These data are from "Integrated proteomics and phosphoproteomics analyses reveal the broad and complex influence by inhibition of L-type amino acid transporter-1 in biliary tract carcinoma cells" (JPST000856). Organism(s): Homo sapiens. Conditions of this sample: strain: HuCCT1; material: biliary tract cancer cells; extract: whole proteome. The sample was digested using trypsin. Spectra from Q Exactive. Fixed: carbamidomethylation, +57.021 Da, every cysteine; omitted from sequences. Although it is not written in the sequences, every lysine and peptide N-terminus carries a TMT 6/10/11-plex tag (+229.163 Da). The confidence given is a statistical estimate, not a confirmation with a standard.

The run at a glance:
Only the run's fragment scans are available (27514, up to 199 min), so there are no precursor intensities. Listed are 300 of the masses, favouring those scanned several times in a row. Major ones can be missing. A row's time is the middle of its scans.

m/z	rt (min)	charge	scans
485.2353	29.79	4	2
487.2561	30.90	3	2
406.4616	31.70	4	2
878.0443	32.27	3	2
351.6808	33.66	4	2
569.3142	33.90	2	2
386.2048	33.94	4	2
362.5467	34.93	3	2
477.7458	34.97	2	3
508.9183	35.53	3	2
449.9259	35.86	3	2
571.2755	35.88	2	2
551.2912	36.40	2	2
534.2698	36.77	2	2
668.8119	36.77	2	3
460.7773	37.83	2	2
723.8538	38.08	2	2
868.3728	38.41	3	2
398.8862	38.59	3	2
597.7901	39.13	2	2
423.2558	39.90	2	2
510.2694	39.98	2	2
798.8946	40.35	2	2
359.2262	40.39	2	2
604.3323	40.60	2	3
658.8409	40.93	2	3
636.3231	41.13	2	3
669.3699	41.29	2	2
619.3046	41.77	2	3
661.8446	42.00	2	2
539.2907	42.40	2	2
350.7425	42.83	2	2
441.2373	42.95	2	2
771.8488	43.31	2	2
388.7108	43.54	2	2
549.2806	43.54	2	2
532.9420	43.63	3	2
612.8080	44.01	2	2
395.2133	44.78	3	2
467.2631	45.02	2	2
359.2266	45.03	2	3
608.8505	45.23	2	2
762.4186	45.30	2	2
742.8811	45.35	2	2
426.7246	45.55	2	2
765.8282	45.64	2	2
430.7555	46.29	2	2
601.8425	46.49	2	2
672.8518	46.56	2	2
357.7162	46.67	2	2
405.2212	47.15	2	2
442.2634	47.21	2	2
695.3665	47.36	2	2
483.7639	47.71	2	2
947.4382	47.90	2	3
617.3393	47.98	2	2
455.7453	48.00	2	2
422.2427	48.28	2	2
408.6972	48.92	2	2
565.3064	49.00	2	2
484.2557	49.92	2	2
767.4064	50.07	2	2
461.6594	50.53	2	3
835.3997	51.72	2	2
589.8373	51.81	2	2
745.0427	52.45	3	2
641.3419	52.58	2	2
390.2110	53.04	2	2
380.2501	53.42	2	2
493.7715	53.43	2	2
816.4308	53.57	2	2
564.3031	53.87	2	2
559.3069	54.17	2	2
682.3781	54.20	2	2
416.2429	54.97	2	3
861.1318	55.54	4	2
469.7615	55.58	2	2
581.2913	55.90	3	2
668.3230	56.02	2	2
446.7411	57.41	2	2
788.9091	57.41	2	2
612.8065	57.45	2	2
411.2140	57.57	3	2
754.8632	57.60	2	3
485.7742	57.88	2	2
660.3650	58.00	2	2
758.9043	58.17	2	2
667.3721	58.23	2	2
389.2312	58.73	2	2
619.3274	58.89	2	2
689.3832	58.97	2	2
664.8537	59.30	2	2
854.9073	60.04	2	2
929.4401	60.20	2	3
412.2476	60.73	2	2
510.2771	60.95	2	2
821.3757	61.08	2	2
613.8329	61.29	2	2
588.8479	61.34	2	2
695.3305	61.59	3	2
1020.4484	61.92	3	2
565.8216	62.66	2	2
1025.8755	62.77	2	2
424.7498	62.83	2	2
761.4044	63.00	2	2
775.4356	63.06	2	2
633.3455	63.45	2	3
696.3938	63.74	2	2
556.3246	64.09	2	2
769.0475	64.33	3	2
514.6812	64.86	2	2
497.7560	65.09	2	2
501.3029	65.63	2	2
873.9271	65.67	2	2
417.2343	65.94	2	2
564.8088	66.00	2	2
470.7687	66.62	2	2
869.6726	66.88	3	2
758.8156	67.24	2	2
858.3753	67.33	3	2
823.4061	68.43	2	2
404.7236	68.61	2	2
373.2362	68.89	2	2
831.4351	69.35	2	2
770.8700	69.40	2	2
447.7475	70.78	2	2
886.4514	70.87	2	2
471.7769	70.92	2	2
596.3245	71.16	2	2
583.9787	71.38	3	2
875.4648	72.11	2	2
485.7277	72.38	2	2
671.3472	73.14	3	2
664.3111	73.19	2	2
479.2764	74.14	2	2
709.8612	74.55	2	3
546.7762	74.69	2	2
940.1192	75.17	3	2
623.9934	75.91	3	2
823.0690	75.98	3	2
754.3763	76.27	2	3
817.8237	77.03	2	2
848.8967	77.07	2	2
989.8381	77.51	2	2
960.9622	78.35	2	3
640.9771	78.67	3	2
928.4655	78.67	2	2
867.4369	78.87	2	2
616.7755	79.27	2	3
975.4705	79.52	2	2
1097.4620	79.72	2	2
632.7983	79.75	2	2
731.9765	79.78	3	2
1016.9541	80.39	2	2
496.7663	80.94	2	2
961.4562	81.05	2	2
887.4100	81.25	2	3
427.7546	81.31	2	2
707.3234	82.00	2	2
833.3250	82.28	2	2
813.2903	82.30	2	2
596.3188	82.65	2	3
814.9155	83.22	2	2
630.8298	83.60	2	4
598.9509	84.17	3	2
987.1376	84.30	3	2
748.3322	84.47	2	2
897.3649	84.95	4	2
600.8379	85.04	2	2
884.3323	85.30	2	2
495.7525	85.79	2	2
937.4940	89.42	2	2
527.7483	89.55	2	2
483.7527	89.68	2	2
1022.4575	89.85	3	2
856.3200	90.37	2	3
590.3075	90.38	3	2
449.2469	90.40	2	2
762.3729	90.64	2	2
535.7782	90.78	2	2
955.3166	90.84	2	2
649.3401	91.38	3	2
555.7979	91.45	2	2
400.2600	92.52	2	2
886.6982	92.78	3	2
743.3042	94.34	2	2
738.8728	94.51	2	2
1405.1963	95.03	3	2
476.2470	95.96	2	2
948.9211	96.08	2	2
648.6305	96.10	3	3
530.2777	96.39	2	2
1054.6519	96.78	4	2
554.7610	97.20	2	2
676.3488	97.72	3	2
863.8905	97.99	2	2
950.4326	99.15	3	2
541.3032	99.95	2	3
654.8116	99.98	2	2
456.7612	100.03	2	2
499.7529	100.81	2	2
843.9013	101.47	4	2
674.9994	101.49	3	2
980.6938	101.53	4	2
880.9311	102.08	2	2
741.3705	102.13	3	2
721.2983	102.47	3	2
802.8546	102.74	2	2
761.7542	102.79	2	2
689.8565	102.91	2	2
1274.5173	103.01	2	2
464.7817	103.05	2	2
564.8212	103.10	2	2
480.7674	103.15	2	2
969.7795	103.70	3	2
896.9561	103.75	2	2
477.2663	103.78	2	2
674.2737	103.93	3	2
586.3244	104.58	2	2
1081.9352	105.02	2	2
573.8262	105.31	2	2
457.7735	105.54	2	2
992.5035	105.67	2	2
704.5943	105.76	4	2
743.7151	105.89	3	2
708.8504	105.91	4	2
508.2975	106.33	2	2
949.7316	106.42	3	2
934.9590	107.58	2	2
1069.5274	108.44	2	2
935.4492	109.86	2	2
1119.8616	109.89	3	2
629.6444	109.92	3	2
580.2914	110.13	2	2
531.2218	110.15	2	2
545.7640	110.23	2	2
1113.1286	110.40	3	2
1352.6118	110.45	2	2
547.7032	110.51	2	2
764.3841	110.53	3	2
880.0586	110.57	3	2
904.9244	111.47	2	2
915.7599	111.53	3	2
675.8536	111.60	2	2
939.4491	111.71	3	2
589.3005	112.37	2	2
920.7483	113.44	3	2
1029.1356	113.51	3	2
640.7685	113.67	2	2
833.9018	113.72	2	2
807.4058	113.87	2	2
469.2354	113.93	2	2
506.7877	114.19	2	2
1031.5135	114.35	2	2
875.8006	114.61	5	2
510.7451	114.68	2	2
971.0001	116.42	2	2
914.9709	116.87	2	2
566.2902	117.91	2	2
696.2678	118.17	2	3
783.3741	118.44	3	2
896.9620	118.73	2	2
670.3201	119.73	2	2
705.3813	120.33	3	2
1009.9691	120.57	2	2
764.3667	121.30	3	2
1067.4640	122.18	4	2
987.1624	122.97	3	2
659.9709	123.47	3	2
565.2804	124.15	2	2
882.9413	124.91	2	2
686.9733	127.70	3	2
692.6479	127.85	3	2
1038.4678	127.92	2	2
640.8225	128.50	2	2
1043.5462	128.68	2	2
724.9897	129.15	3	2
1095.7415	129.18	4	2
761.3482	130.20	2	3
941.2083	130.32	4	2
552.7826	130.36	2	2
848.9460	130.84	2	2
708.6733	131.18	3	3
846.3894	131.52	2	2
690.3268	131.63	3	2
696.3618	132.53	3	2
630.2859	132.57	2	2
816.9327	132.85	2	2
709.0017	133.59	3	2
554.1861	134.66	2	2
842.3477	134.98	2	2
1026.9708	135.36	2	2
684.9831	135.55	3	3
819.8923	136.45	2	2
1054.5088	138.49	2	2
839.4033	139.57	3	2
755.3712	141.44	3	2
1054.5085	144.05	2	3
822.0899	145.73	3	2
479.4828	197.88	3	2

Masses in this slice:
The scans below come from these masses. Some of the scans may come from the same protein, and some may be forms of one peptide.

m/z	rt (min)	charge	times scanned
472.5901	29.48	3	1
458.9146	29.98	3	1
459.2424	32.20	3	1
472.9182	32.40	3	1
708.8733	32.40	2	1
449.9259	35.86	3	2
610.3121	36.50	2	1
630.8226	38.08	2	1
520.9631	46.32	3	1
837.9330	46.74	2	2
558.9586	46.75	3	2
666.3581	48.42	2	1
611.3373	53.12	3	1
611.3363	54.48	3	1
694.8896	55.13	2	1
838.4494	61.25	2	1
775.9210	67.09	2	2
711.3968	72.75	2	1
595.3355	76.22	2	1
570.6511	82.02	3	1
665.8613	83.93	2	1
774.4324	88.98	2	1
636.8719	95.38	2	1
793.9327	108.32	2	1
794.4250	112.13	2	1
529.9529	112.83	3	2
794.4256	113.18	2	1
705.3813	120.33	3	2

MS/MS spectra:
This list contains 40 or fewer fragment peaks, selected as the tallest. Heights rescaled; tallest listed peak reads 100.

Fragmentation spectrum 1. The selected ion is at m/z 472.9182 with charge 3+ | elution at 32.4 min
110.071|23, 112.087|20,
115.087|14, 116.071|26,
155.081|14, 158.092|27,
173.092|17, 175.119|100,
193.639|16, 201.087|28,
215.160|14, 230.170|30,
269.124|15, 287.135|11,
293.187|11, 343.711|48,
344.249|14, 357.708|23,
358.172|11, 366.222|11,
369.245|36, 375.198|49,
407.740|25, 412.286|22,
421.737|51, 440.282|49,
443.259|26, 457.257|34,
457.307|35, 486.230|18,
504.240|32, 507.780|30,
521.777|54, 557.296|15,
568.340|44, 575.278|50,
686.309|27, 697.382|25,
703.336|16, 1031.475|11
Proposed peptide: RAQQ[+0.9840]QAEAER (confidence 98%)
Fragment matches: y1 = 175.12, b7(2+) = 521.78, b5(2+) = 421.74, y5 = 575.28, y3 = 375.20, b2-17 = 440.28, b3-17 = 568.34, b2 = 457.31, b6(2+) = 457.26, y4 = 504.24, whole tag = 230.17, AE internal = 201.09, y6-17 = 686.31, y1-17 = 158.09, b4-17 = 697.38, b4(2+) = 357.71, imm(R-17) = 112.09, y4-18 = 486.23, AE-28 internal = 173.09, b1(2+) = 193.64, y6 = 703.34, b8(2+) = 557.30, b3(2+) = 293.19, y2-17 = 287.14, y3-17 = 358.17, y9 = 1031.48

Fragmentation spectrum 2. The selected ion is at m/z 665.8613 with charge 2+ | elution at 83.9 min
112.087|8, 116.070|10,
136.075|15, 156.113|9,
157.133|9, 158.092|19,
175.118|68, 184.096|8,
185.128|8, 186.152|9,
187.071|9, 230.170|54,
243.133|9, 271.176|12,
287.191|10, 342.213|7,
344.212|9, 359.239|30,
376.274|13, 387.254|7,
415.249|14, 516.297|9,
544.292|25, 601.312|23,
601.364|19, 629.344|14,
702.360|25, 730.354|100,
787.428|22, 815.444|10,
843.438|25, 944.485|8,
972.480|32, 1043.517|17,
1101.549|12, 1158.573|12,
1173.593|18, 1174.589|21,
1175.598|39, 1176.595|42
Proposed peptide: GGAEGELQ[+0.9840]ALR (confidence 99%)
Fragment matches: b6 = 730.35, y1 = 175.12, whole tag = 230.17, b8 = 972.48, y3 = 359.24, a6 = 702.36, b7 = 843.44, b4 = 544.29, b5 = 601.31, y7 = 787.43, y5 = 601.36, y1-17 = 158.09, b9 = 1043.52, b3 = 415.25, y2-17 = 271.18, a7 = 815.44, b1 = 287.19, b2 = 344.21, EL internal = 243.13, a4 = 516.30, EG internal = 187.07, AL-28 internal = 157.13, imm(R-17) = 112.09, a8 = 944.49, AL internal = 185.13, a3 = 387.25, y3-17 = 342.21

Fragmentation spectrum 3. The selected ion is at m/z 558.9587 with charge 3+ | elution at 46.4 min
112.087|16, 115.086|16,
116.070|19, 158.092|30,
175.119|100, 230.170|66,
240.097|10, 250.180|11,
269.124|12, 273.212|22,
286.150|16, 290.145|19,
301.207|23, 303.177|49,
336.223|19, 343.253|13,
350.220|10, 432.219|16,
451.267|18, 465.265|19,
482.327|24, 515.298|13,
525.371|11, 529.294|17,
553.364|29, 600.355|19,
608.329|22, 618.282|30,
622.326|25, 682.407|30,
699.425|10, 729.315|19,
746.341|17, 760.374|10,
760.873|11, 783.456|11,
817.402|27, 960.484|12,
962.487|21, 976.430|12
Proposed peptide: LRAETEQGEQ[+0.9840]QR (confidence 98%)
Fragment matches: y1 = 175.12, whole tag = 230.17, y2 = 303.18, b4-17 = 682.41, y5 = 618.28, y1-17 = 158.09, b3-17 = 553.36, b9(2+) = 622.33, b2-17 = 482.33, b6(2+) = 465.27, y6-17 = 729.32, y6 = 746.34, b7(2+) = 529.29, y3 = 432.22, imm(R-17) = 112.09, y2-17 = 286.15, b1 = 343.25, y8 = 976.43, b5-17 = 783.46, b2(2+) = 250.18, b4(2+) = 350.22

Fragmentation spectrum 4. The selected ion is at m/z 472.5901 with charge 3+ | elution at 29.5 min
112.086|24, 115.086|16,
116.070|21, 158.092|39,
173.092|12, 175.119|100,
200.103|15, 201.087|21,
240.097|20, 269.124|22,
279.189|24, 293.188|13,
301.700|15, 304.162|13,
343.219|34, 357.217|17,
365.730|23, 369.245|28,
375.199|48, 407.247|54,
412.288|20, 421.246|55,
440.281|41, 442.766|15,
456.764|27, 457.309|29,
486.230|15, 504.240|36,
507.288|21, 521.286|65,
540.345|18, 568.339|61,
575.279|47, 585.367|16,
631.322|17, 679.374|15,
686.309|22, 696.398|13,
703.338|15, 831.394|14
Compared with scan 1, the neutral mass is about 0.98 Da lighter. Shared peaks include that scan's b2, b3(2+), y1, y3, y4, y5 and y6. Moved by the same mass, divided by the ion's charge: that scan's b4(2+) to 357.22, b5(2+) to 421.25, b6(2+) to 456.76, b7(2+) to 521.29.
Proposed peptide: RAQQQAEAER (confidence 99%)
Fragment matches: y1 = 175.12, b7(2+) = 521.29, b3-17 = 568.34, b5(2+) = 421.25, y3 = 375.20, y5 = 575.28, b2-17 = 440.28, y1-17 = 158.09, y4 = 504.24, b2 = 457.31, b6(2+) = 456.76, imm(R-17) = 112.09, y6-17 = 686.31, AE internal = 201.09, b4(2+) = 357.22, b3 = 585.37, y6 = 703.34, AQ internal = 200.10, y4-18 = 486.23, y7 = 831.39, y2 = 304.16, b4-17 = 696.40, b3(2+) = 293.19, AE-28 internal = 173.09

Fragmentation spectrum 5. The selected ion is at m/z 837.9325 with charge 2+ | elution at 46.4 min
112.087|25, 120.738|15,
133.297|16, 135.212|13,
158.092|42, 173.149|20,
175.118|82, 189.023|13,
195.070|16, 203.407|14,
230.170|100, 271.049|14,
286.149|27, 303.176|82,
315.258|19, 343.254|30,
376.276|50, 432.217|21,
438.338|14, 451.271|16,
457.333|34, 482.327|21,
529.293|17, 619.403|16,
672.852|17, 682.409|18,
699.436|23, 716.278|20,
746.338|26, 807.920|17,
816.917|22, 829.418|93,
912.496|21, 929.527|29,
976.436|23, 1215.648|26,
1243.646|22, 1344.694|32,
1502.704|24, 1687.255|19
The same neutral mass as scan 3, in a different charge state and at about the same time. Shared peaks include scan 3's b1, b7(2+), y1, y2, y3, y6 and y8.
Proposed peptide: LRAETEQGEQ[+0.9840]QR (confidence 98%)
Fragment matches: whole tag = 230.17, precursor-17(2+) = 829.42, y1 = 175.12, y2 = 303.18, y1-17 = 158.09, b1 = 343.25, b6 = 929.53, y2-17 = 286.15, y6 = 746.34, a9 = 1215.65, imm(R-17) = 112.09, y8 = 976.44, b4 = 699.44, b9 = 1243.65, y3 = 432.22, b6-17 = 912.50, b2-17 = 482.33, a1 = 315.26, b4-17 = 682.41, b7(2+) = 529.29

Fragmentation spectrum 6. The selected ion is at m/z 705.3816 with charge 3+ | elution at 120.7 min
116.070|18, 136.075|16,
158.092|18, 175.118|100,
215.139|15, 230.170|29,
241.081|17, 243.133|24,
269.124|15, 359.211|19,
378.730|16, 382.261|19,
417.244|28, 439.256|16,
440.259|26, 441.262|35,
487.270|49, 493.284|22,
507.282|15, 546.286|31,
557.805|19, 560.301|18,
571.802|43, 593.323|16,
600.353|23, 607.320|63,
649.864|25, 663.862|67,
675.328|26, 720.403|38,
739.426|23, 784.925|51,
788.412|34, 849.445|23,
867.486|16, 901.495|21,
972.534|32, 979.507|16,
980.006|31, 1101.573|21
Proposed peptide: EQLRQEQ[+0.9840]ALLEEIER (confidence 98%)
Fragment matches: y1 = 175.12, b9(2+) = 663.86, b8(2+) = 607.32, b11(2+) = 784.93, b2 = 487.27, b7(2+) = 571.80, b10(2+) = 720.40, y6 = 788.41, y8 = 972.53, y4 = 546.29, whole tag = 230.17, y3 = 417.24, y5 = 675.33, LE internal = 243.13, b3 = 600.35, b4-17 = 739.43, b12(2+) = 849.45, y9 = 1101.57, y7 = 901.50, b1 = 359.21, y1-17 = 158.09, b5-17 = 867.49, b4(2+) = 378.73, LE-28 internal = 215.14, b6(2+) = 507.28

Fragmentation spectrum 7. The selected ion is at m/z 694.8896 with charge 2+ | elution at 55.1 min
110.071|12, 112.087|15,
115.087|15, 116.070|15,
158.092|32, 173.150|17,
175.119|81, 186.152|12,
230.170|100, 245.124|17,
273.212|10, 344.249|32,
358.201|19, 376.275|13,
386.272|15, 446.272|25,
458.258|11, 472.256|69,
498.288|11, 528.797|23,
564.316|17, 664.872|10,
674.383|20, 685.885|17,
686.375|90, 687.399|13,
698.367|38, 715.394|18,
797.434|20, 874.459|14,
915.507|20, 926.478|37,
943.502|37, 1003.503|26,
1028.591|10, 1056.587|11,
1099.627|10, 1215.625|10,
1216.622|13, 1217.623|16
Proposed peptide: RQ[+0.9840]AEVELASR (confidence 99%)
Fragment matches: whole tag = 230.17, precursor-17(2+) = 686.38, y1 = 175.12, b6(2+) = 472.26, b4-17 = 698.37, b6-17 = 926.48, b6 = 943.50, y1-17 = 158.09, y9 = 1003.50, y4 = 446.27, b7(2+) = 528.80, b5-17 = 797.43, y6 = 674.38, a6 = 915.51, b4 = 715.39, b8(2+) = 564.32, y2-17 = 245.12, precursor-18(2+) = 685.89, imm(R-17) = 112.09, b1 = 386.27, y8 = 874.46, a4 = 687.40, b7 = 1056.59, b2-17 = 498.29, a7 = 1028.59

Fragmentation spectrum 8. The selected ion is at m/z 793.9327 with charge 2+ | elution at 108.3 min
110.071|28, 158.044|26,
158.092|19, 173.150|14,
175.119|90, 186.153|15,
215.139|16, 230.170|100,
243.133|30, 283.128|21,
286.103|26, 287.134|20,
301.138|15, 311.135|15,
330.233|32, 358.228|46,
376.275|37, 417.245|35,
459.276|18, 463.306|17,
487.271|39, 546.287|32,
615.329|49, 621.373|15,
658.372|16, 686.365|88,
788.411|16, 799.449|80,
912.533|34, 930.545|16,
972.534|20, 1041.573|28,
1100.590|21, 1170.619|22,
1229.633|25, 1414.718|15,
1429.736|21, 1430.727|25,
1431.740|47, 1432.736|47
Relative to scan 6, this peptide measures about 527.27 Da lighter. Recurring here: scan 6's y1, y3, y4, y6 and y8.
Proposed peptide: QEQALLEEIER (confidence 99%)
Fragment matches: whole tag = 230.17, y1 = 175.12, b4 = 686.37, b5 = 799.45, b3 = 615.33, b1 = 358.23, b2 = 487.27, y3 = 417.25, b6 = 912.53, a1 = 330.23, y4 = 546.29, LE internal = 243.13, b7 = 1041.57, y10 = 1229.63, b8 = 1170.62, y9 = 1100.59, y8 = 972.53, y2-17 = 287.13, y1-17 = 158.09, a2 = 459.28, a4 = 658.37, y6 = 788.41, LE-28 internal = 215.14

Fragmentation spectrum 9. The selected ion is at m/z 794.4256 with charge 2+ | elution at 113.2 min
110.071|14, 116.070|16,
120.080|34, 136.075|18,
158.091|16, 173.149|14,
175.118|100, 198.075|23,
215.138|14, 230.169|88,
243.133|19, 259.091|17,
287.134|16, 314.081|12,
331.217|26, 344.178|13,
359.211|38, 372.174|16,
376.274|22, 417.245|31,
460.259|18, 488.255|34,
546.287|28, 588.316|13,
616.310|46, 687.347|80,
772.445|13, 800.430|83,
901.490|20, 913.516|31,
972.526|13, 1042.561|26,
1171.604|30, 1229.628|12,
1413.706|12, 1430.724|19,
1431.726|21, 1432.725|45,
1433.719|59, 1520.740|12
Compared with scan 8, the neutral mass is about 0.99 Da heavier. Shared peaks include scan 8's y1, y3, y4, y8 and y10. Moved by the same mass: scan 8's b1 to 359.21, b2 to 488.26, b3 to 616.31, b4 to 687.35, b5 to 800.43.
Proposed peptide: Q[+0.9840]EQALLEEIER (confidence 99%)
Fragment matches: y1 = 175.12, whole tag = 230.17, b5 = 800.43, b4 = 687.35, b3 = 616.31, b1 = 359.21, b2 = 488.26, b6 = 913.52, y3 = 417.25, b8 = 1171.60, y4 = 546.29, a1 = 331.22, b7 = 1042.56, y7 = 901.49, LE internal = 243.13, a2 = 460.26, EE internal = 259.09, y2-17 = 287.13, y1-17 = 158.09, LEE internal = 372.17, LE-28 internal = 215.14, y8 = 972.53, a3 = 588.32, y10 = 1229.63, b10 = 1413.71

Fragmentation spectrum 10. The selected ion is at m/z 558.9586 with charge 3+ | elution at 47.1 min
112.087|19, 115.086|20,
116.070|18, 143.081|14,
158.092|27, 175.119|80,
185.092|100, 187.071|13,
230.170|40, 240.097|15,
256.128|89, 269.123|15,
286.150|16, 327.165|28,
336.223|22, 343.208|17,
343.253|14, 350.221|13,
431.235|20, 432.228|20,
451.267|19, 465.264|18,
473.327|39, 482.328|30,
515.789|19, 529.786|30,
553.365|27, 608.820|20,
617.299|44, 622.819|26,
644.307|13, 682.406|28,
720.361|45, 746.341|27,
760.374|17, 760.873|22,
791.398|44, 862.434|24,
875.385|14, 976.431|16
The same precursor as scan 3. A modification may sit on another residue here, which would move the fragments between the two sites. Shared peaks include that scan's b1, b4(2+), b6(2+), y1, y6 and y8.
Proposed peptide: LRAETEQ[+0.9840]GEQQR (confidence 99%)
Fragment matches: y1 = 175.12, y5 = 617.30, whole tag = 230.17, b7(2+) = 529.79, b2-17 = 482.33, b4-17 = 682.41, b3-17 = 553.37, y1-17 = 158.09, y6 = 746.34, b9(2+) = 622.82, y3 = 431.24, imm(R-17) = 112.09, b6(2+) = 465.26, y8 = 976.43, y2-17 = 286.15, y7 = 875.39, b1 = 343.25, b4(2+) = 350.22

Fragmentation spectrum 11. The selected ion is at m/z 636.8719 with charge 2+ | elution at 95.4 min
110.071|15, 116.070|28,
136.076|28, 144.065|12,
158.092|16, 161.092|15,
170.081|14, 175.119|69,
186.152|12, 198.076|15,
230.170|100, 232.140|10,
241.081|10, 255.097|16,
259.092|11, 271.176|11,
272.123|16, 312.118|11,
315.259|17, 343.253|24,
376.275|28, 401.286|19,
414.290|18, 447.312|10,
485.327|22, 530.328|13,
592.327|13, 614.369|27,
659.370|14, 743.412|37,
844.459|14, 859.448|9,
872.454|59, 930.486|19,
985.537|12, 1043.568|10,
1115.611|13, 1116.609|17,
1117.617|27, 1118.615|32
Proposed peptide: LAAEQ[+0.9840]ELIR (confidence 99%)
Fragment matches: whole tag = 230.17, y1 = 175.12, b6 = 872.45, b5 = 743.41, b4 = 614.37, b1 = 343.25, b3 = 485.33, y8 = 930.49, y3 = 401.29, b2 = 414.29, a1 = 315.26, y1-17 = 158.09, AAE internal = 272.12, y5 = 659.37, a6 = 844.46, y4 = 530.33, b7 = 985.54, EQ[+0.9840] internal = 259.09, y2-17 = 271.18, EQ[+0.9840]-18 internal = 241.08, y7 = 859.45

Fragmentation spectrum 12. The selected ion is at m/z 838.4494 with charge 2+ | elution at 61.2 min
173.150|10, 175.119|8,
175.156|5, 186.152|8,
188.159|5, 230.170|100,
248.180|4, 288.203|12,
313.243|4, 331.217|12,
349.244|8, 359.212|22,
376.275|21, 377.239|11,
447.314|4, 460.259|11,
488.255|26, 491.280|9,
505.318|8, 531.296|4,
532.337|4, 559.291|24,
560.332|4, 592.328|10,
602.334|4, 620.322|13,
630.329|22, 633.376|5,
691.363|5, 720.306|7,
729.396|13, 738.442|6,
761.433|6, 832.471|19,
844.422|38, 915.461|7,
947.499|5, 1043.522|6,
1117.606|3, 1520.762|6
Proposed peptide: EEAAVDAQQQ[+0.9840]K (confidence 98%)
Fragment matches: whole tag = 230.17, b6 = 844.42, b2 = 488.26, b3 = 559.29, b1 = 359.21, b4 = 630.33, y1 = 376.28, y5 = 832.47, b5 = 729.40, a1 = 331.22, a2 = 460.26, y2 = 505.32, b7 = 915.46, b8 = 1043.52, y4 = 761.43, y3 = 633.38, y6 = 947.50, a3 = 531.30, a4 = 602.33, y8 = 1117.61

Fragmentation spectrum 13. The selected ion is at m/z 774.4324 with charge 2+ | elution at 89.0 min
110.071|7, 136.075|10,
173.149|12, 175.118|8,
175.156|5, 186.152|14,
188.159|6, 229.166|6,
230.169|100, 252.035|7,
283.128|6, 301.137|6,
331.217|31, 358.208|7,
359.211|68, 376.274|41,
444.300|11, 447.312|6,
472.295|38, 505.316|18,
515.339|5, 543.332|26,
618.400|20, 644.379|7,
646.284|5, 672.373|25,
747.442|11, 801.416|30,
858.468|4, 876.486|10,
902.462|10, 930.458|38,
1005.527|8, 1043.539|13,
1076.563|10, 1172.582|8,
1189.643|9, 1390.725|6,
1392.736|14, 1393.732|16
Proposed peptide: ELAEQ[+0.9840]ELEK (confidence 99%)
Fragment matches: whole tag = 230.17, b1 = 359.21, y1 = 376.27, b2 = 472.30, b6 = 930.46, a1 = 331.22, b5 = 801.42, b3 = 543.33, b4 = 672.37, y3 = 618.40, y2 = 505.32, b7 = 1043.54, y4 = 747.44, a2 = 444.30, y7 = 1076.56, a6 = 902.46, y5 = 876.49, y8 = 1189.64, b8 = 1172.58, y6 = 1005.53, a4 = 644.38, a3 = 515.34, y5-18 = 858.47

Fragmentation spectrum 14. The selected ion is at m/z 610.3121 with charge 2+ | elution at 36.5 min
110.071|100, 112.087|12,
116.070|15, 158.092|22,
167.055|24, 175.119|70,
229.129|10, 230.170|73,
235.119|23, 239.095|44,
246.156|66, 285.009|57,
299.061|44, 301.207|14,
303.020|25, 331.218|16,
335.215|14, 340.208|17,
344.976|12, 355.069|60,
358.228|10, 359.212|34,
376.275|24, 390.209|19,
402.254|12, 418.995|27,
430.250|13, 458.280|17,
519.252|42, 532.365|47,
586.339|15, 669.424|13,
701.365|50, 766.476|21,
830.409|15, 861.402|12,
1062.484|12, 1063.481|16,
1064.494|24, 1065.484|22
Proposed peptide: Q[+0.9840]VQDESQR (confidence 98%)
Fragment matches: whole tag = 230.17, y1 = 175.12, b4 = 701.37, y4 = 519.25, b1 = 359.21, y1-17 = 158.09, y3 = 390.21, b2 = 458.28, a1 = 331.22, b5 = 830.41, b3 = 586.34, y7 = 861.40, imm(R-17) = 112.09

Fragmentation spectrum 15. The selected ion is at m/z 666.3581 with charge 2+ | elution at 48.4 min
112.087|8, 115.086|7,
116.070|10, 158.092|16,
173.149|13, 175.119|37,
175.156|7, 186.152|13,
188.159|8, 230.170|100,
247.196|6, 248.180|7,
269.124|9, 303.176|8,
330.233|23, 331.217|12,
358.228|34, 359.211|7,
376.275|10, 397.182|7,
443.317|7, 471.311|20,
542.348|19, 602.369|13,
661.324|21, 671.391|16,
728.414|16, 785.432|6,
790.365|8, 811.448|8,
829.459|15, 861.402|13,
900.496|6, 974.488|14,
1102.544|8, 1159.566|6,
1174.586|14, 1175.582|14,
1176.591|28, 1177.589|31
Proposed peptide: QLAEGTAQ[+0.9840]QR (confidence 85%); or QLAEGTAQQ[+0.9840]R (confidence 10%)
Fragment matches (first sequence): whole tag = 230.17, y1 = 175.12, b1 = 358.23, a1 = 330.23, y6 = 661.32, b2 = 471.31, b3 = 542.35, b4 = 671.39, b5 = 728.41, y1-17 = 158.09, b6 = 829.46, y9 = 974.49, y8 = 861.40, y2 = 303.18, y7 = 790.37, imm(R-17) = 112.09, b6-18 = 811.45, a2 = 443.32, b7 = 900.50

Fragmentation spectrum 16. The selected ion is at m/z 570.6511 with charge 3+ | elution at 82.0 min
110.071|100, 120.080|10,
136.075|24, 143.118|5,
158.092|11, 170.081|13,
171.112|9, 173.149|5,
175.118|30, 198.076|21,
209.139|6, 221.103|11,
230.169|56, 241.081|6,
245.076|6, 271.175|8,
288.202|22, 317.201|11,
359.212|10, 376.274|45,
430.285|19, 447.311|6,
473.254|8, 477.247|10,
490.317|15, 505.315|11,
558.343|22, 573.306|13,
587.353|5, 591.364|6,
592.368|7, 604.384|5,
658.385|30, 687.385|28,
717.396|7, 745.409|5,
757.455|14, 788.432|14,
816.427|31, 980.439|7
Proposed peptide: SLQEEHVAVAQ[+0.9840]LR (confidence 98%)
Fragment matches: imm(H) = 110.07, whole tag = 230.17, b5 = 816.43, y6 = 658.39, y1 = 175.12, b4 = 687.39, y2 = 288.20, b3 = 558.34, b2 = 430.29, a5 = 788.43, y7 = 757.46, y1-17 = 158.09, b1 = 317.20, b6(2+) = 477.25, VA internal = 171.11, y2-17 = 271.18, y5 = 587.35, VA-28 internal = 143.12

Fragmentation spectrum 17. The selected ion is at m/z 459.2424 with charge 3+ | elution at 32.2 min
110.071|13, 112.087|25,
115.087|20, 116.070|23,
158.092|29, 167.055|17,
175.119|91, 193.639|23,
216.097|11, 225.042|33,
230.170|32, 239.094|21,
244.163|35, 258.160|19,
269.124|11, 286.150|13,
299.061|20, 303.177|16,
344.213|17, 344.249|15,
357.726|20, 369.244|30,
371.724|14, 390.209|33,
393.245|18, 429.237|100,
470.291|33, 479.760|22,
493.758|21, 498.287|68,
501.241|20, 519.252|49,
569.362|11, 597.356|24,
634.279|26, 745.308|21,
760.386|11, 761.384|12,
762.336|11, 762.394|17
Relative to scan 14, the neutral mass is about 156.10 Da heavier. The peaks in common include that scan's y1, y3 and y4.
Proposed peptide: RQ[+0.9840]VQDESQR (confidence 99%)
Fragment matches: b5(2+) = 429.24, y1 = 175.12, b2-17 = 498.29, y4 = 519.25, y3 = 390.21, whole tag = 230.17, y1-17 = 158.09, y5 = 634.28, imm(R-17) = 112.09, b3-17 = 597.36, b1(2+) = 193.64, y6-17 = 745.31, b6(2+) = 493.76, y4-18 = 501.24, b2(2+) = 258.16, y2 = 303.18, b4(2+) = 371.72, y2-17 = 286.15, y6 = 762.34, SQ internal = 216.10

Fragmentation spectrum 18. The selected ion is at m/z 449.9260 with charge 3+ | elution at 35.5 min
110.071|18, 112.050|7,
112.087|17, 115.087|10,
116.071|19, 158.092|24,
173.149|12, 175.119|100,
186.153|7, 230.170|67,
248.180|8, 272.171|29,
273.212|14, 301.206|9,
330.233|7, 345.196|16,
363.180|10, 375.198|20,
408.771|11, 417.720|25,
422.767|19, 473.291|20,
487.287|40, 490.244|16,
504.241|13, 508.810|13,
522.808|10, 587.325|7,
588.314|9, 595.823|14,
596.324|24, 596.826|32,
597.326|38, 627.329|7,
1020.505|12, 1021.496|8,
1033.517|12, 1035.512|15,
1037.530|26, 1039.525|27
Proposed peptide: QKEEAER (confidence 50%); or KGAEEAER (confidence 30%); or KQEEEAR (confidence 10%)
Fragment matches (first sequence): y1 = 175.12, whole tag = 230.17, b4(2+) = 487.29, y1-17 = 158.09, y3 = 375.20, b3(2+) = 422.77, imm(R-17) = 112.09, y4 = 504.24, b5(2+) = 522.81, b6(2+) = 587.33, a1 = 330.23

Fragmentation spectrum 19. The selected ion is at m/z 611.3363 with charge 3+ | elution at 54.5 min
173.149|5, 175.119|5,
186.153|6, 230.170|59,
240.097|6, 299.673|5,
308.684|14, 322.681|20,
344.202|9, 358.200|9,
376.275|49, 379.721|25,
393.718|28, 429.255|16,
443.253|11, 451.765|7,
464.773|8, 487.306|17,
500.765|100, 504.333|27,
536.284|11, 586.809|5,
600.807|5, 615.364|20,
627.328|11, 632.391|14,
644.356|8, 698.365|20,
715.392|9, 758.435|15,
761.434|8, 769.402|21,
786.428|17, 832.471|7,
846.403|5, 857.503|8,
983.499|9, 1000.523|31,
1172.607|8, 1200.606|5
Against scan 12, the neutral mass is about 156.10 Da heavier. The peaks in common include that scan's y1, y4 and y5. Shifted by that mass: scan 12's b2 to 644.36 (b3 here), b3 to 715.39 (b4 here), b4 to 786.43 (b5 here), b6 to 1000.52 (b7 here).
Proposed peptide: REEAAVDAQ[+0.9840]QQK (confidence 99%)
Fragment matches: b7(2+) = 500.77, whole tag = 230.17, y1 = 376.28, b7 = 1000.52, b5(2+) = 393.72, y2 = 504.33, b5-17 = 769.40, y3-17 = 615.36, b3(2+) = 322.68, b4-17 = 698.37, b5 = 786.43, y2-17 = 487.31, a5 = 758.44, y3 = 632.39, b3-17 = 627.33, b8(2+) = 536.28, b6(2+) = 443.25, b4 = 715.39, b4(2+) = 358.20, b7-17 = 983.50, b3 = 644.36, a9 = 1172.61, y4 = 761.43, y5 = 832.47, b9(2+) = 600.81, b9 = 1200.61

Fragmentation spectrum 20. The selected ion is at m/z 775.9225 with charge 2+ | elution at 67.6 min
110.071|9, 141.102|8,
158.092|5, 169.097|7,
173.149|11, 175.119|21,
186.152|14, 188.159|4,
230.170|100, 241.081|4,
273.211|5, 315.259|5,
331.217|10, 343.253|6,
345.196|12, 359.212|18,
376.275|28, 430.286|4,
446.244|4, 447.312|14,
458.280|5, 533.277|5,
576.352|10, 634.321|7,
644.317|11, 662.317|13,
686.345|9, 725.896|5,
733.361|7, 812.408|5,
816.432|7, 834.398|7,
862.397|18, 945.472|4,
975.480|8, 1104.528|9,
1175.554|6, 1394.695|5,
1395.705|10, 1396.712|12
Proposed peptide: Q[+0.9840]SSEAEIQ[+0.9840]AK (confidence 99%)
Fragment matches: whole tag = 230.17, y1 = 376.28, b6 = 862.40, b1 = 359.21, y2 = 447.31, b4 = 662.32, a1 = 331.22, y3 = 576.35, b8 = 1104.53, b7 = 975.48, a4 = 634.32, b5 = 733.36, a6 = 834.40, b9 = 1175.55, b3 = 533.28, y2-17 = 430.29, b2 = 446.24

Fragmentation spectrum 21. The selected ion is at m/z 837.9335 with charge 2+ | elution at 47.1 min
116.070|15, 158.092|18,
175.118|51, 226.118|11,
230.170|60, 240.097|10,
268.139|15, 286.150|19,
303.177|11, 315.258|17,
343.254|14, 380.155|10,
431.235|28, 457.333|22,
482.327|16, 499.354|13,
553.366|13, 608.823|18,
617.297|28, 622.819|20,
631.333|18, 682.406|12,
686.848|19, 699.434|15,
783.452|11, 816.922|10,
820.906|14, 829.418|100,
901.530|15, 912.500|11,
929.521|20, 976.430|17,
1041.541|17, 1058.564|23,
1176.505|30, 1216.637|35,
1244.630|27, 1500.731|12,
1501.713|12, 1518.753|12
Same neutral mass as scan 10, at another charge and at about the same time. Recurring here: scan 10's b1, b9(2+), y1, y3, y5 and y8.
Proposed peptide: LRAETEQ[+0.9840]GEQQR (confidence 99%)
Fragment matches: precursor-17(2+) = 829.42, whole tag = 230.17, y1 = 175.12, a9 = 1216.64, y10 = 1176.51, y3 = 431.24, y5 = 617.30, b9 = 1244.63, b7 = 1058.56, b9(2+) = 622.82, b6 = 929.52, b10(2+) = 686.85, y2-17 = 286.15, y1-17 = 158.09, a1 = 315.26, y8 = 976.43, b7-17 = 1041.54, b2-17 = 482.33, b4 = 699.43, a6 = 901.53, b1 = 343.25, b2 = 499.35, b3-17 = 553.37, b4-17 = 682.41, b5-17 = 783.45, y2 = 303.18, b6-17 = 912.50

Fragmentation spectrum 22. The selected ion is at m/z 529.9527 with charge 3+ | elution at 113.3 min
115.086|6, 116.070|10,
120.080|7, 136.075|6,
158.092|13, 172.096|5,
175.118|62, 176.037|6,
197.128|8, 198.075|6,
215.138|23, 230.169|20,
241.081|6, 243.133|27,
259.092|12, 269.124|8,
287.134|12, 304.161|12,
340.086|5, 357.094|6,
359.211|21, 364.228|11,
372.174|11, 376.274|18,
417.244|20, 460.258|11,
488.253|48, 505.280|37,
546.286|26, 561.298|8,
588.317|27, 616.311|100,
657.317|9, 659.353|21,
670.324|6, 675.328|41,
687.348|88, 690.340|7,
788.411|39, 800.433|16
Same neutral mass as scan 9, at another charge and at about the same time. Shared peaks include scan 9's b1, b2, b3, b4, b5, y1, y3 and y4.
Proposed peptide: Q[+0.9840]EQALLEEIER (confidence 99%)
Fragment matches: b3 = 616.31, b4 = 687.35, y1 = 175.12, b2 = 488.25, y5 = 675.33, y6 = 788.41, a3 = 588.32, LE internal = 243.13, y4 = 546.29, LE-28 internal = 215.14, a4 = 659.35, b1 = 359.21, y3 = 417.24, whole tag = 230.17, b5 = 800.43, y1-17 = 158.09, EE internal = 259.09, y2 = 304.16, y2-17 = 287.13, LEE internal = 372.17, a2 = 460.26, y5-18 = 657.32, EE-18 internal = 241.08, b4-17 = 670.32

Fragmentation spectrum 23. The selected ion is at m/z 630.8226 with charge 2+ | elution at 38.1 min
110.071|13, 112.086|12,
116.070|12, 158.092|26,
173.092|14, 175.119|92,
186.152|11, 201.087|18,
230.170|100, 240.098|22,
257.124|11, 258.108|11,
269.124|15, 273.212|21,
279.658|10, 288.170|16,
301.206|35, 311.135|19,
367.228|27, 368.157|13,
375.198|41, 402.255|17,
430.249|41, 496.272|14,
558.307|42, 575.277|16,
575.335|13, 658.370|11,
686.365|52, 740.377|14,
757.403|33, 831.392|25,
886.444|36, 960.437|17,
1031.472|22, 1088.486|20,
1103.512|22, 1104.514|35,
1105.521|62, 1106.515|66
Against scan 1, this peptide measures about 156.10 Da lighter. Recurring here: that scan's y1, y3 and y5. Shifted by that mass: that scan's b2 to 301.21 (b1 here).
Proposed peptide: AQ[+0.9840]QQAEAER (confidence 99%)
Fragment matches: whole tag = 230.17, y1 = 175.12, b4 = 686.37, b3 = 558.31, y3 = 375.20, b2 = 430.25, b6 = 886.44, b1 = 301.21, b5 = 757.40, y1-17 = 158.09, y7 = 831.39, a1 = 273.21, AE internal = 201.09, a2 = 402.26, y8 = 960.44, y5 = 575.28, AE-28 internal = 173.09, b5-17 = 740.38, imm(R-17) = 112.09, Q[+0.9840]Q internal = 258.11, a4 = 658.37, QQ internal = 257.12

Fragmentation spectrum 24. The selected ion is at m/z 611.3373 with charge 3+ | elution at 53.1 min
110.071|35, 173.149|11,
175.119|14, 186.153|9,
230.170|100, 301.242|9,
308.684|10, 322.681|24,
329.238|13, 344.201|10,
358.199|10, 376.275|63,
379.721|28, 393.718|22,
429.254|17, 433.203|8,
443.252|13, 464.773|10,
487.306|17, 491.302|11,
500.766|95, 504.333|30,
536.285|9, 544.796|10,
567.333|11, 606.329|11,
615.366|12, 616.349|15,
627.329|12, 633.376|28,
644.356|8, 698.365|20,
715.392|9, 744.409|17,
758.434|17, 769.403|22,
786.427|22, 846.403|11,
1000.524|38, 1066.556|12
The same precursor as scan 19. A modification may sit on another residue here, which would move the fragments between the two sites. Shared peaks include scan 19's b5, b5(2+), b6(2+), b7, b7(2+), b8(2+), y1 and y2.
Proposed peptide: REEAAVDAQQ[+0.9840]QK (confidence 95%)
Fragment matches: whole tag = 230.17, b7(2+) = 500.77, y1 = 376.28, b7 = 1000.52, y2 = 504.33, y3 = 633.38, b3(2+) = 322.68, b5-17 = 769.40, b5 = 786.43, b5(2+) = 393.72, b4-17 = 698.37, y2-17 = 487.31, a5 = 758.43, y4-17 = 744.41, y3-17 = 616.35, b6(2+) = 443.25, b3-17 = 627.33, y3-18 = 615.37, b4(2+) = 358.20, b8(2+) = 536.29, b4 = 715.39, b3 = 644.36

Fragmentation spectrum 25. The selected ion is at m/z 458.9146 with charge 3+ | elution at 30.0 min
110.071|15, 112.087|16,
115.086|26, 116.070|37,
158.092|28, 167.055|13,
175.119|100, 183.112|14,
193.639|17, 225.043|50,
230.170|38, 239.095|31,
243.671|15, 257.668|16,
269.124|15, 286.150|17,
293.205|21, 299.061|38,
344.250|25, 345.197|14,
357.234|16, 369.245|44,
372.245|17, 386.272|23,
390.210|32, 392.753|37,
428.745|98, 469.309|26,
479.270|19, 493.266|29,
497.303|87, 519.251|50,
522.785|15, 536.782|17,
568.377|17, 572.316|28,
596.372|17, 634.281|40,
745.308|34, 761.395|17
Against scan 17, the neutral mass is about 0.98 Da lighter. Recurring here: scan 17's b1(2+), y1, y3, y4 and y5. Moved by the same mass, divided by the ion's charge: that scan's b2(2+) to 257.67, b5(2+) to 428.75, b6(2+) to 493.27.
Proposed peptide: RQVQDESQR (confidence 99%)
Fragment matches: y1 = 175.12, b5(2+) = 428.75, b2-17 = 497.30, y4 = 519.25, y5 = 634.28, whole tag = 230.17, y6-17 = 745.31, y3 = 390.21, b6(2+) = 493.27, y1-17 = 158.09, b1 = 386.27, y2-17 = 286.15, b7(2+) = 536.78, b1(2+) = 193.64, b3-17 = 596.37, imm(R-17) = 112.09, b2(2+) = 257.67

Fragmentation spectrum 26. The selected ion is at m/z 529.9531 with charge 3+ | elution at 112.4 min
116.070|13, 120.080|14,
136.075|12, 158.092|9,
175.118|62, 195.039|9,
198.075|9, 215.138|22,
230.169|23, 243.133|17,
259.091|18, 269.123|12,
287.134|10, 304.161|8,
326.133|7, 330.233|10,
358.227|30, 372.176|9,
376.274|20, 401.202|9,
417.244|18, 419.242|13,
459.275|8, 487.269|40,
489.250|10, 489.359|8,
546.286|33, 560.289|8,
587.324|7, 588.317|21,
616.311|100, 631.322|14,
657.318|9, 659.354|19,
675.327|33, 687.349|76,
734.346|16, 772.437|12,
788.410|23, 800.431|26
Same neutral mass as scan 9, at another charge. A modification may sit on another residue here, which would move the fragments between the two sites. The peaks in common include scan 9's b3, b4, b5, y1, y3 and y4.
Proposed peptide: QEQ[+0.9840]ALLEEIER (confidence 99%)
Fragment matches: b3 = 616.31, b4 = 687.35, y1 = 175.12, b2 = 487.27, y4 = 546.29, y5 = 675.33, b1 = 358.23, b5 = 800.43, y6 = 788.41, whole tag = 230.17, LE-28 internal = 215.14, a3 = 588.32, a4 = 659.35, EQ[+0.9840] internal = 259.09, y3 = 417.24, LE internal = 243.13, a5 = 772.44, a1 = 330.23, y2-17 = 287.13, y1-17 = 158.09, LEE internal = 372.18, y5-18 = 657.32, a2 = 459.28, y2 = 304.16

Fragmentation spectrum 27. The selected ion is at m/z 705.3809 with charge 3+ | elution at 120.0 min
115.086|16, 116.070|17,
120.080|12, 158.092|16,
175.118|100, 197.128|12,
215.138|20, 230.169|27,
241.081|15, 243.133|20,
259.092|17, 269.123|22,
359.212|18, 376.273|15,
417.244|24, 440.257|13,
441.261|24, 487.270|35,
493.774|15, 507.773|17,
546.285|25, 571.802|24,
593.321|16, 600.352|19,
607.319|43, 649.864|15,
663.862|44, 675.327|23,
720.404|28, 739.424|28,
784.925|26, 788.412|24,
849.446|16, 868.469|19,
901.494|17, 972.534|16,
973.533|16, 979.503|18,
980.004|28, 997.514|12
The same precursor as scan 6. A modification may sit on another residue here, which would move the fragments between the two sites. Recurring here: that scan's b12(2+), y1, y3, y4, y5, y6, y7 and y8.
Proposed peptide: EQLRQ[+0.9840]EQALLEEIER (confidence 95%)
Fragment matches: y1 = 175.12, b9(2+) = 663.86, b8(2+) = 607.32, b2 = 487.27, b10(2+) = 720.40, b4-17 = 739.42, whole tag = 230.17, b11(2+) = 784.93, y4 = 546.29, b7(2+) = 571.80, y6 = 788.41, y3 = 417.24, y5 = 675.33, LE internal = 243.13, LE-28 internal = 215.14, b3 = 600.35, b5-17 = 868.47, b1 = 359.21, Q[+0.9840]E internal = 259.09, b6(2+) = 507.77, y7 = 901.49, b12(2+) = 849.45, y1-17 = 158.09, y8 13C = 973.53, y8 = 972.53, Q[+0.9840]E-18 internal = 241.08, b6-17 = 997.51

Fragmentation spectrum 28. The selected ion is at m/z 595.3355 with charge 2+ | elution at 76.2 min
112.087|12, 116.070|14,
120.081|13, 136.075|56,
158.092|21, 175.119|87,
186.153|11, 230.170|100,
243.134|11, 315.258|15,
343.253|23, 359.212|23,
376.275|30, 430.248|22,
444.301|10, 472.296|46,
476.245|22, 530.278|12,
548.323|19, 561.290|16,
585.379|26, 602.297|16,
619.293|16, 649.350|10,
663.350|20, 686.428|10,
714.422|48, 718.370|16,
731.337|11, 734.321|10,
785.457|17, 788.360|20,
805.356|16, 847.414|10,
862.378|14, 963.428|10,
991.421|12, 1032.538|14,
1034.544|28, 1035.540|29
Proposed peptide: LQ[+0.9840]LEATER (confidence 99%)
Fragment matches: whole tag = 230.17, y1 = 175.12, b4 = 714.42, b2 = 472.30, b3 = 585.38, b1 = 343.25, y4 = 476.25, y1-17 = 158.09, b5 = 785.46, y6 = 718.37, a1 = 315.26, imm(R-17) = 112.09, y7 = 847.41, a4 = 686.43, a2 = 444.30

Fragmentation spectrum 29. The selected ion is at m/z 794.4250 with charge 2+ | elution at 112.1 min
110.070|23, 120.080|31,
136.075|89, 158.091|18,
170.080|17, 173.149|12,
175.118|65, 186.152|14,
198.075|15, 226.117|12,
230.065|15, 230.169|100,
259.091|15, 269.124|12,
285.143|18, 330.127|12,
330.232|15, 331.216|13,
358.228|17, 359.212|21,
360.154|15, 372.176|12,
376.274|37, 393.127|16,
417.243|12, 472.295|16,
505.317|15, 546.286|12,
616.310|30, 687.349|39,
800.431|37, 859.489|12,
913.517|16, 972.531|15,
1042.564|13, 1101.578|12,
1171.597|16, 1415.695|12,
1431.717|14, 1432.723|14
Same neutral mass as scan 22, at another charge. A modification may sit on another residue here, which would move the fragments between the two sites. The peaks in common include that scan's b3, b4, b5, y1, y3 and y4.
Proposed peptide: QEQ[+0.9840]ALLEEIER (confidence 98%)
Fragment matches: whole tag = 230.17, y1 = 175.12, b4 = 687.35, b5 = 800.43, b3 = 616.31, y1-17 = 158.09, b1 = 358.23, b6 = 913.52, b8 = 1171.60, a1 = 330.23, y8 = 972.53, b7 = 1042.56, y3 = 417.24, EQ[+0.9840]A internal = 330.13, y4 = 546.29, LEE internal = 372.18, y9 = 1101.58

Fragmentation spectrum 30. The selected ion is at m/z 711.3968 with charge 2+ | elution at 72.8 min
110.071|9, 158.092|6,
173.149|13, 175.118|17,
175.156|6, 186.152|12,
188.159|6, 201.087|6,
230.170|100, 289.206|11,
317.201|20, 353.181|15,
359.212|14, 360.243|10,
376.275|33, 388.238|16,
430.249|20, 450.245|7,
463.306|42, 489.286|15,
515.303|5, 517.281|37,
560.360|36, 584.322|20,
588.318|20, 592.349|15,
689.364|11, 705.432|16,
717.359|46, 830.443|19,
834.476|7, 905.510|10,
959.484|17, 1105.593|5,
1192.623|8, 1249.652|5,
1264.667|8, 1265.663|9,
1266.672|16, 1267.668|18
Proposed peptide: SAEAELQ[+0.9840]SK (confidence 99%)
Fragment matches: whole tag = 230.17, b5 = 717.36, y2 = 463.31, b3 = 517.28, y1 = 376.28, b1 = 317.20, b4 = 588.32, b6 = 830.44, b7 = 959.48, b2 = 388.24, y4 = 705.43, y3 = 592.35, a3 = 489.29, a1 = 289.21, a5 = 689.36, y6 = 905.51, a2 = 360.24, y5 = 834.48, AE internal = 201.09, y8 = 1105.59

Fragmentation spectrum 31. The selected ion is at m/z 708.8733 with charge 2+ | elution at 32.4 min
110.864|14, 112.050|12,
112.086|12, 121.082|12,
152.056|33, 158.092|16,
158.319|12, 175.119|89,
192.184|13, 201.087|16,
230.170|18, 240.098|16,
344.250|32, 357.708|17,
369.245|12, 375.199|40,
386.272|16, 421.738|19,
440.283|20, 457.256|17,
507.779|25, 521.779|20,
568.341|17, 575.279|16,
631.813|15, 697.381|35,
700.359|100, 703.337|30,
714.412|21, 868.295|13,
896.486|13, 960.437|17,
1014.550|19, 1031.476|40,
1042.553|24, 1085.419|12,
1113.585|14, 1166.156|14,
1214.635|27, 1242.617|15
The same neutral mass as scan 1, at another charge and at about the same time. The peaks in common include that scan's b5(2+), b6(2+), b7(2+), y1, y3, y5, y6 and y9.
Proposed peptide: RAQQ[+0.9840]QAEAER (confidence 95%)
Fragment matches: precursor-17(2+) = 700.36, y1 = 175.12, y9 = 1031.48, y3 = 375.20, b4-17 = 697.38, y6 = 703.34, a9 = 1214.64, b7 = 1042.55, b4 = 714.41, b7(2+) = 521.78, b2-17 = 440.28, b5(2+) = 421.74, a7 = 1014.55, whole tag = 230.17, b6(2+) = 457.26, b3-17 = 568.34, y8 = 960.44, b1 = 386.27, y5 = 575.28, y1-17 = 158.09, AE internal = 201.09, b9 = 1242.62, b8 = 1113.59, b6-17 = 896.49, imm(R-17) = 112.09

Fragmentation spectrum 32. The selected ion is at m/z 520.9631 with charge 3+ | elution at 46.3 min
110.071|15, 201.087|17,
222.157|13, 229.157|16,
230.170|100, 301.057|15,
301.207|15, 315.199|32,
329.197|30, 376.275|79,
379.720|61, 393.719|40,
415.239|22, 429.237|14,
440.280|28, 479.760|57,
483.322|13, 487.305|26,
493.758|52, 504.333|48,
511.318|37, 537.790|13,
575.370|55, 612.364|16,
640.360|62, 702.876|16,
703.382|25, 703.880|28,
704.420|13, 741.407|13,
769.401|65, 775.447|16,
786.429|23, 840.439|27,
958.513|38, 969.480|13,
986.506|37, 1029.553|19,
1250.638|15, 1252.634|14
Proposed peptide: ARAEEAEAQK (confidence 99%)
Fragment matches: whole tag = 230.17, y1 = 376.28, b5-17 = 769.40, b4-17 = 640.36, y3 = 575.37, b7(2+) = 493.76, y2 = 504.33, b5(2+) = 393.72, a7 = 958.51, b7 = 986.51, b3-17 = 511.32, b4(2+) = 329.20, b2-17 = 440.28, b6-17 = 840.44, y2-17 = 487.31, b5 = 786.43, AE internal = 201.09, y5 = 775.45, b2(2+) = 229.16, b1 = 301.21, b6(2+) = 429.24, b7-17 = 969.48

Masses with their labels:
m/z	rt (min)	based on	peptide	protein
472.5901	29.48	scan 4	RAQQQAEAER	PLEC
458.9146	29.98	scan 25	RQVQDESQR	PLEC
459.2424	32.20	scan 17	RQ[+0.9840]VQDESQR	PLEC
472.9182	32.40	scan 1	RAQQ[+0.9840]QAEAER	PLEC
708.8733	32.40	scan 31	RAQQ[+0.9840]QAEAER	PLEC
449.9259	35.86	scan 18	QKEEAER (uncertain)	PLEC, if the peptide is right
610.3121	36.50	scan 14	Q[+0.9840]VQDESQR	PLEC
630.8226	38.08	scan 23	AQ[+0.9840]QQAEAER	PLEC
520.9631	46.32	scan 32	ARAEEAEAQK	PLEC
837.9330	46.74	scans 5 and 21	LRAETEQ[+0.9840]GEQQR	PLEC
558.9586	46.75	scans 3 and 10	LRAETEQ[+0.9840]GEQQR	PLEC
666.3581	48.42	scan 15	QLAEGTAQ[+0.9840]QR (site uncertain)	PLEC
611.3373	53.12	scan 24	REEAAVDAQQ[+0.9840]QK	PLEC
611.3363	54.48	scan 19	REEAAVDAQ[+0.9840]QQK	PLEC
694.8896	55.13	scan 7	RQ[+0.9840]AEVELASR	PLEC
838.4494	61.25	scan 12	EEAAVDAQQQ[+0.9840]K	PLEC
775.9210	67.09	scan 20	Q[+0.9840]SSEAEIQ[+0.9840]AK	PLEC
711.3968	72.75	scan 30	SAEAELQ[+0.9840]SK	PLEC
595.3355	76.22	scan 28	LQ[+0.9840]LEATER	PLEC
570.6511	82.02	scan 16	SLQEEHVAVAQ[+0.9840]LR	PLEC
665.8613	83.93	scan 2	GGAEGELQ[+0.9840]ALR	PLEC
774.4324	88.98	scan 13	ELAEQ[+0.9840]ELEK	PLEC
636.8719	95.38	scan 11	LAAEQ[+0.9840]ELIR	PLEC
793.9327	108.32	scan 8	QEQALLEEIER	PLEC
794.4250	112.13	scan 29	QEQ[+0.9840]ALLEEIER	PLEC
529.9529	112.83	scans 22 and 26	QEQ[+0.9840]ALLEEIER	PLEC
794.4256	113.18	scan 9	Q[+0.9840]EQALLEEIER	PLEC
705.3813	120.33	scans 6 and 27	EQLRQEQ[+0.9840]ALLEEIER	PLEC

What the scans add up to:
- Scans 1, 2, 3, 4, 5, 6, 7, 8, 9, 10, 11, 12, 13, 14, 15, 16, 17, 19, 20, 21, 22, 23, 24, 25, 26, 27, 28, 29, 30, 31 and 32: 19 peptides of Plectin (PLEC, Q15149). These scans cover residues 1383-1397, 1541-1552, 1564-1573, 1596-1603, 1606-1626, 1638-1646, 1648-1657, 1710-1718, 1732-1744, 1750-1759, 1825-1833 and 1836-1866 of its 4684 residues. Scan 18 may belong here too.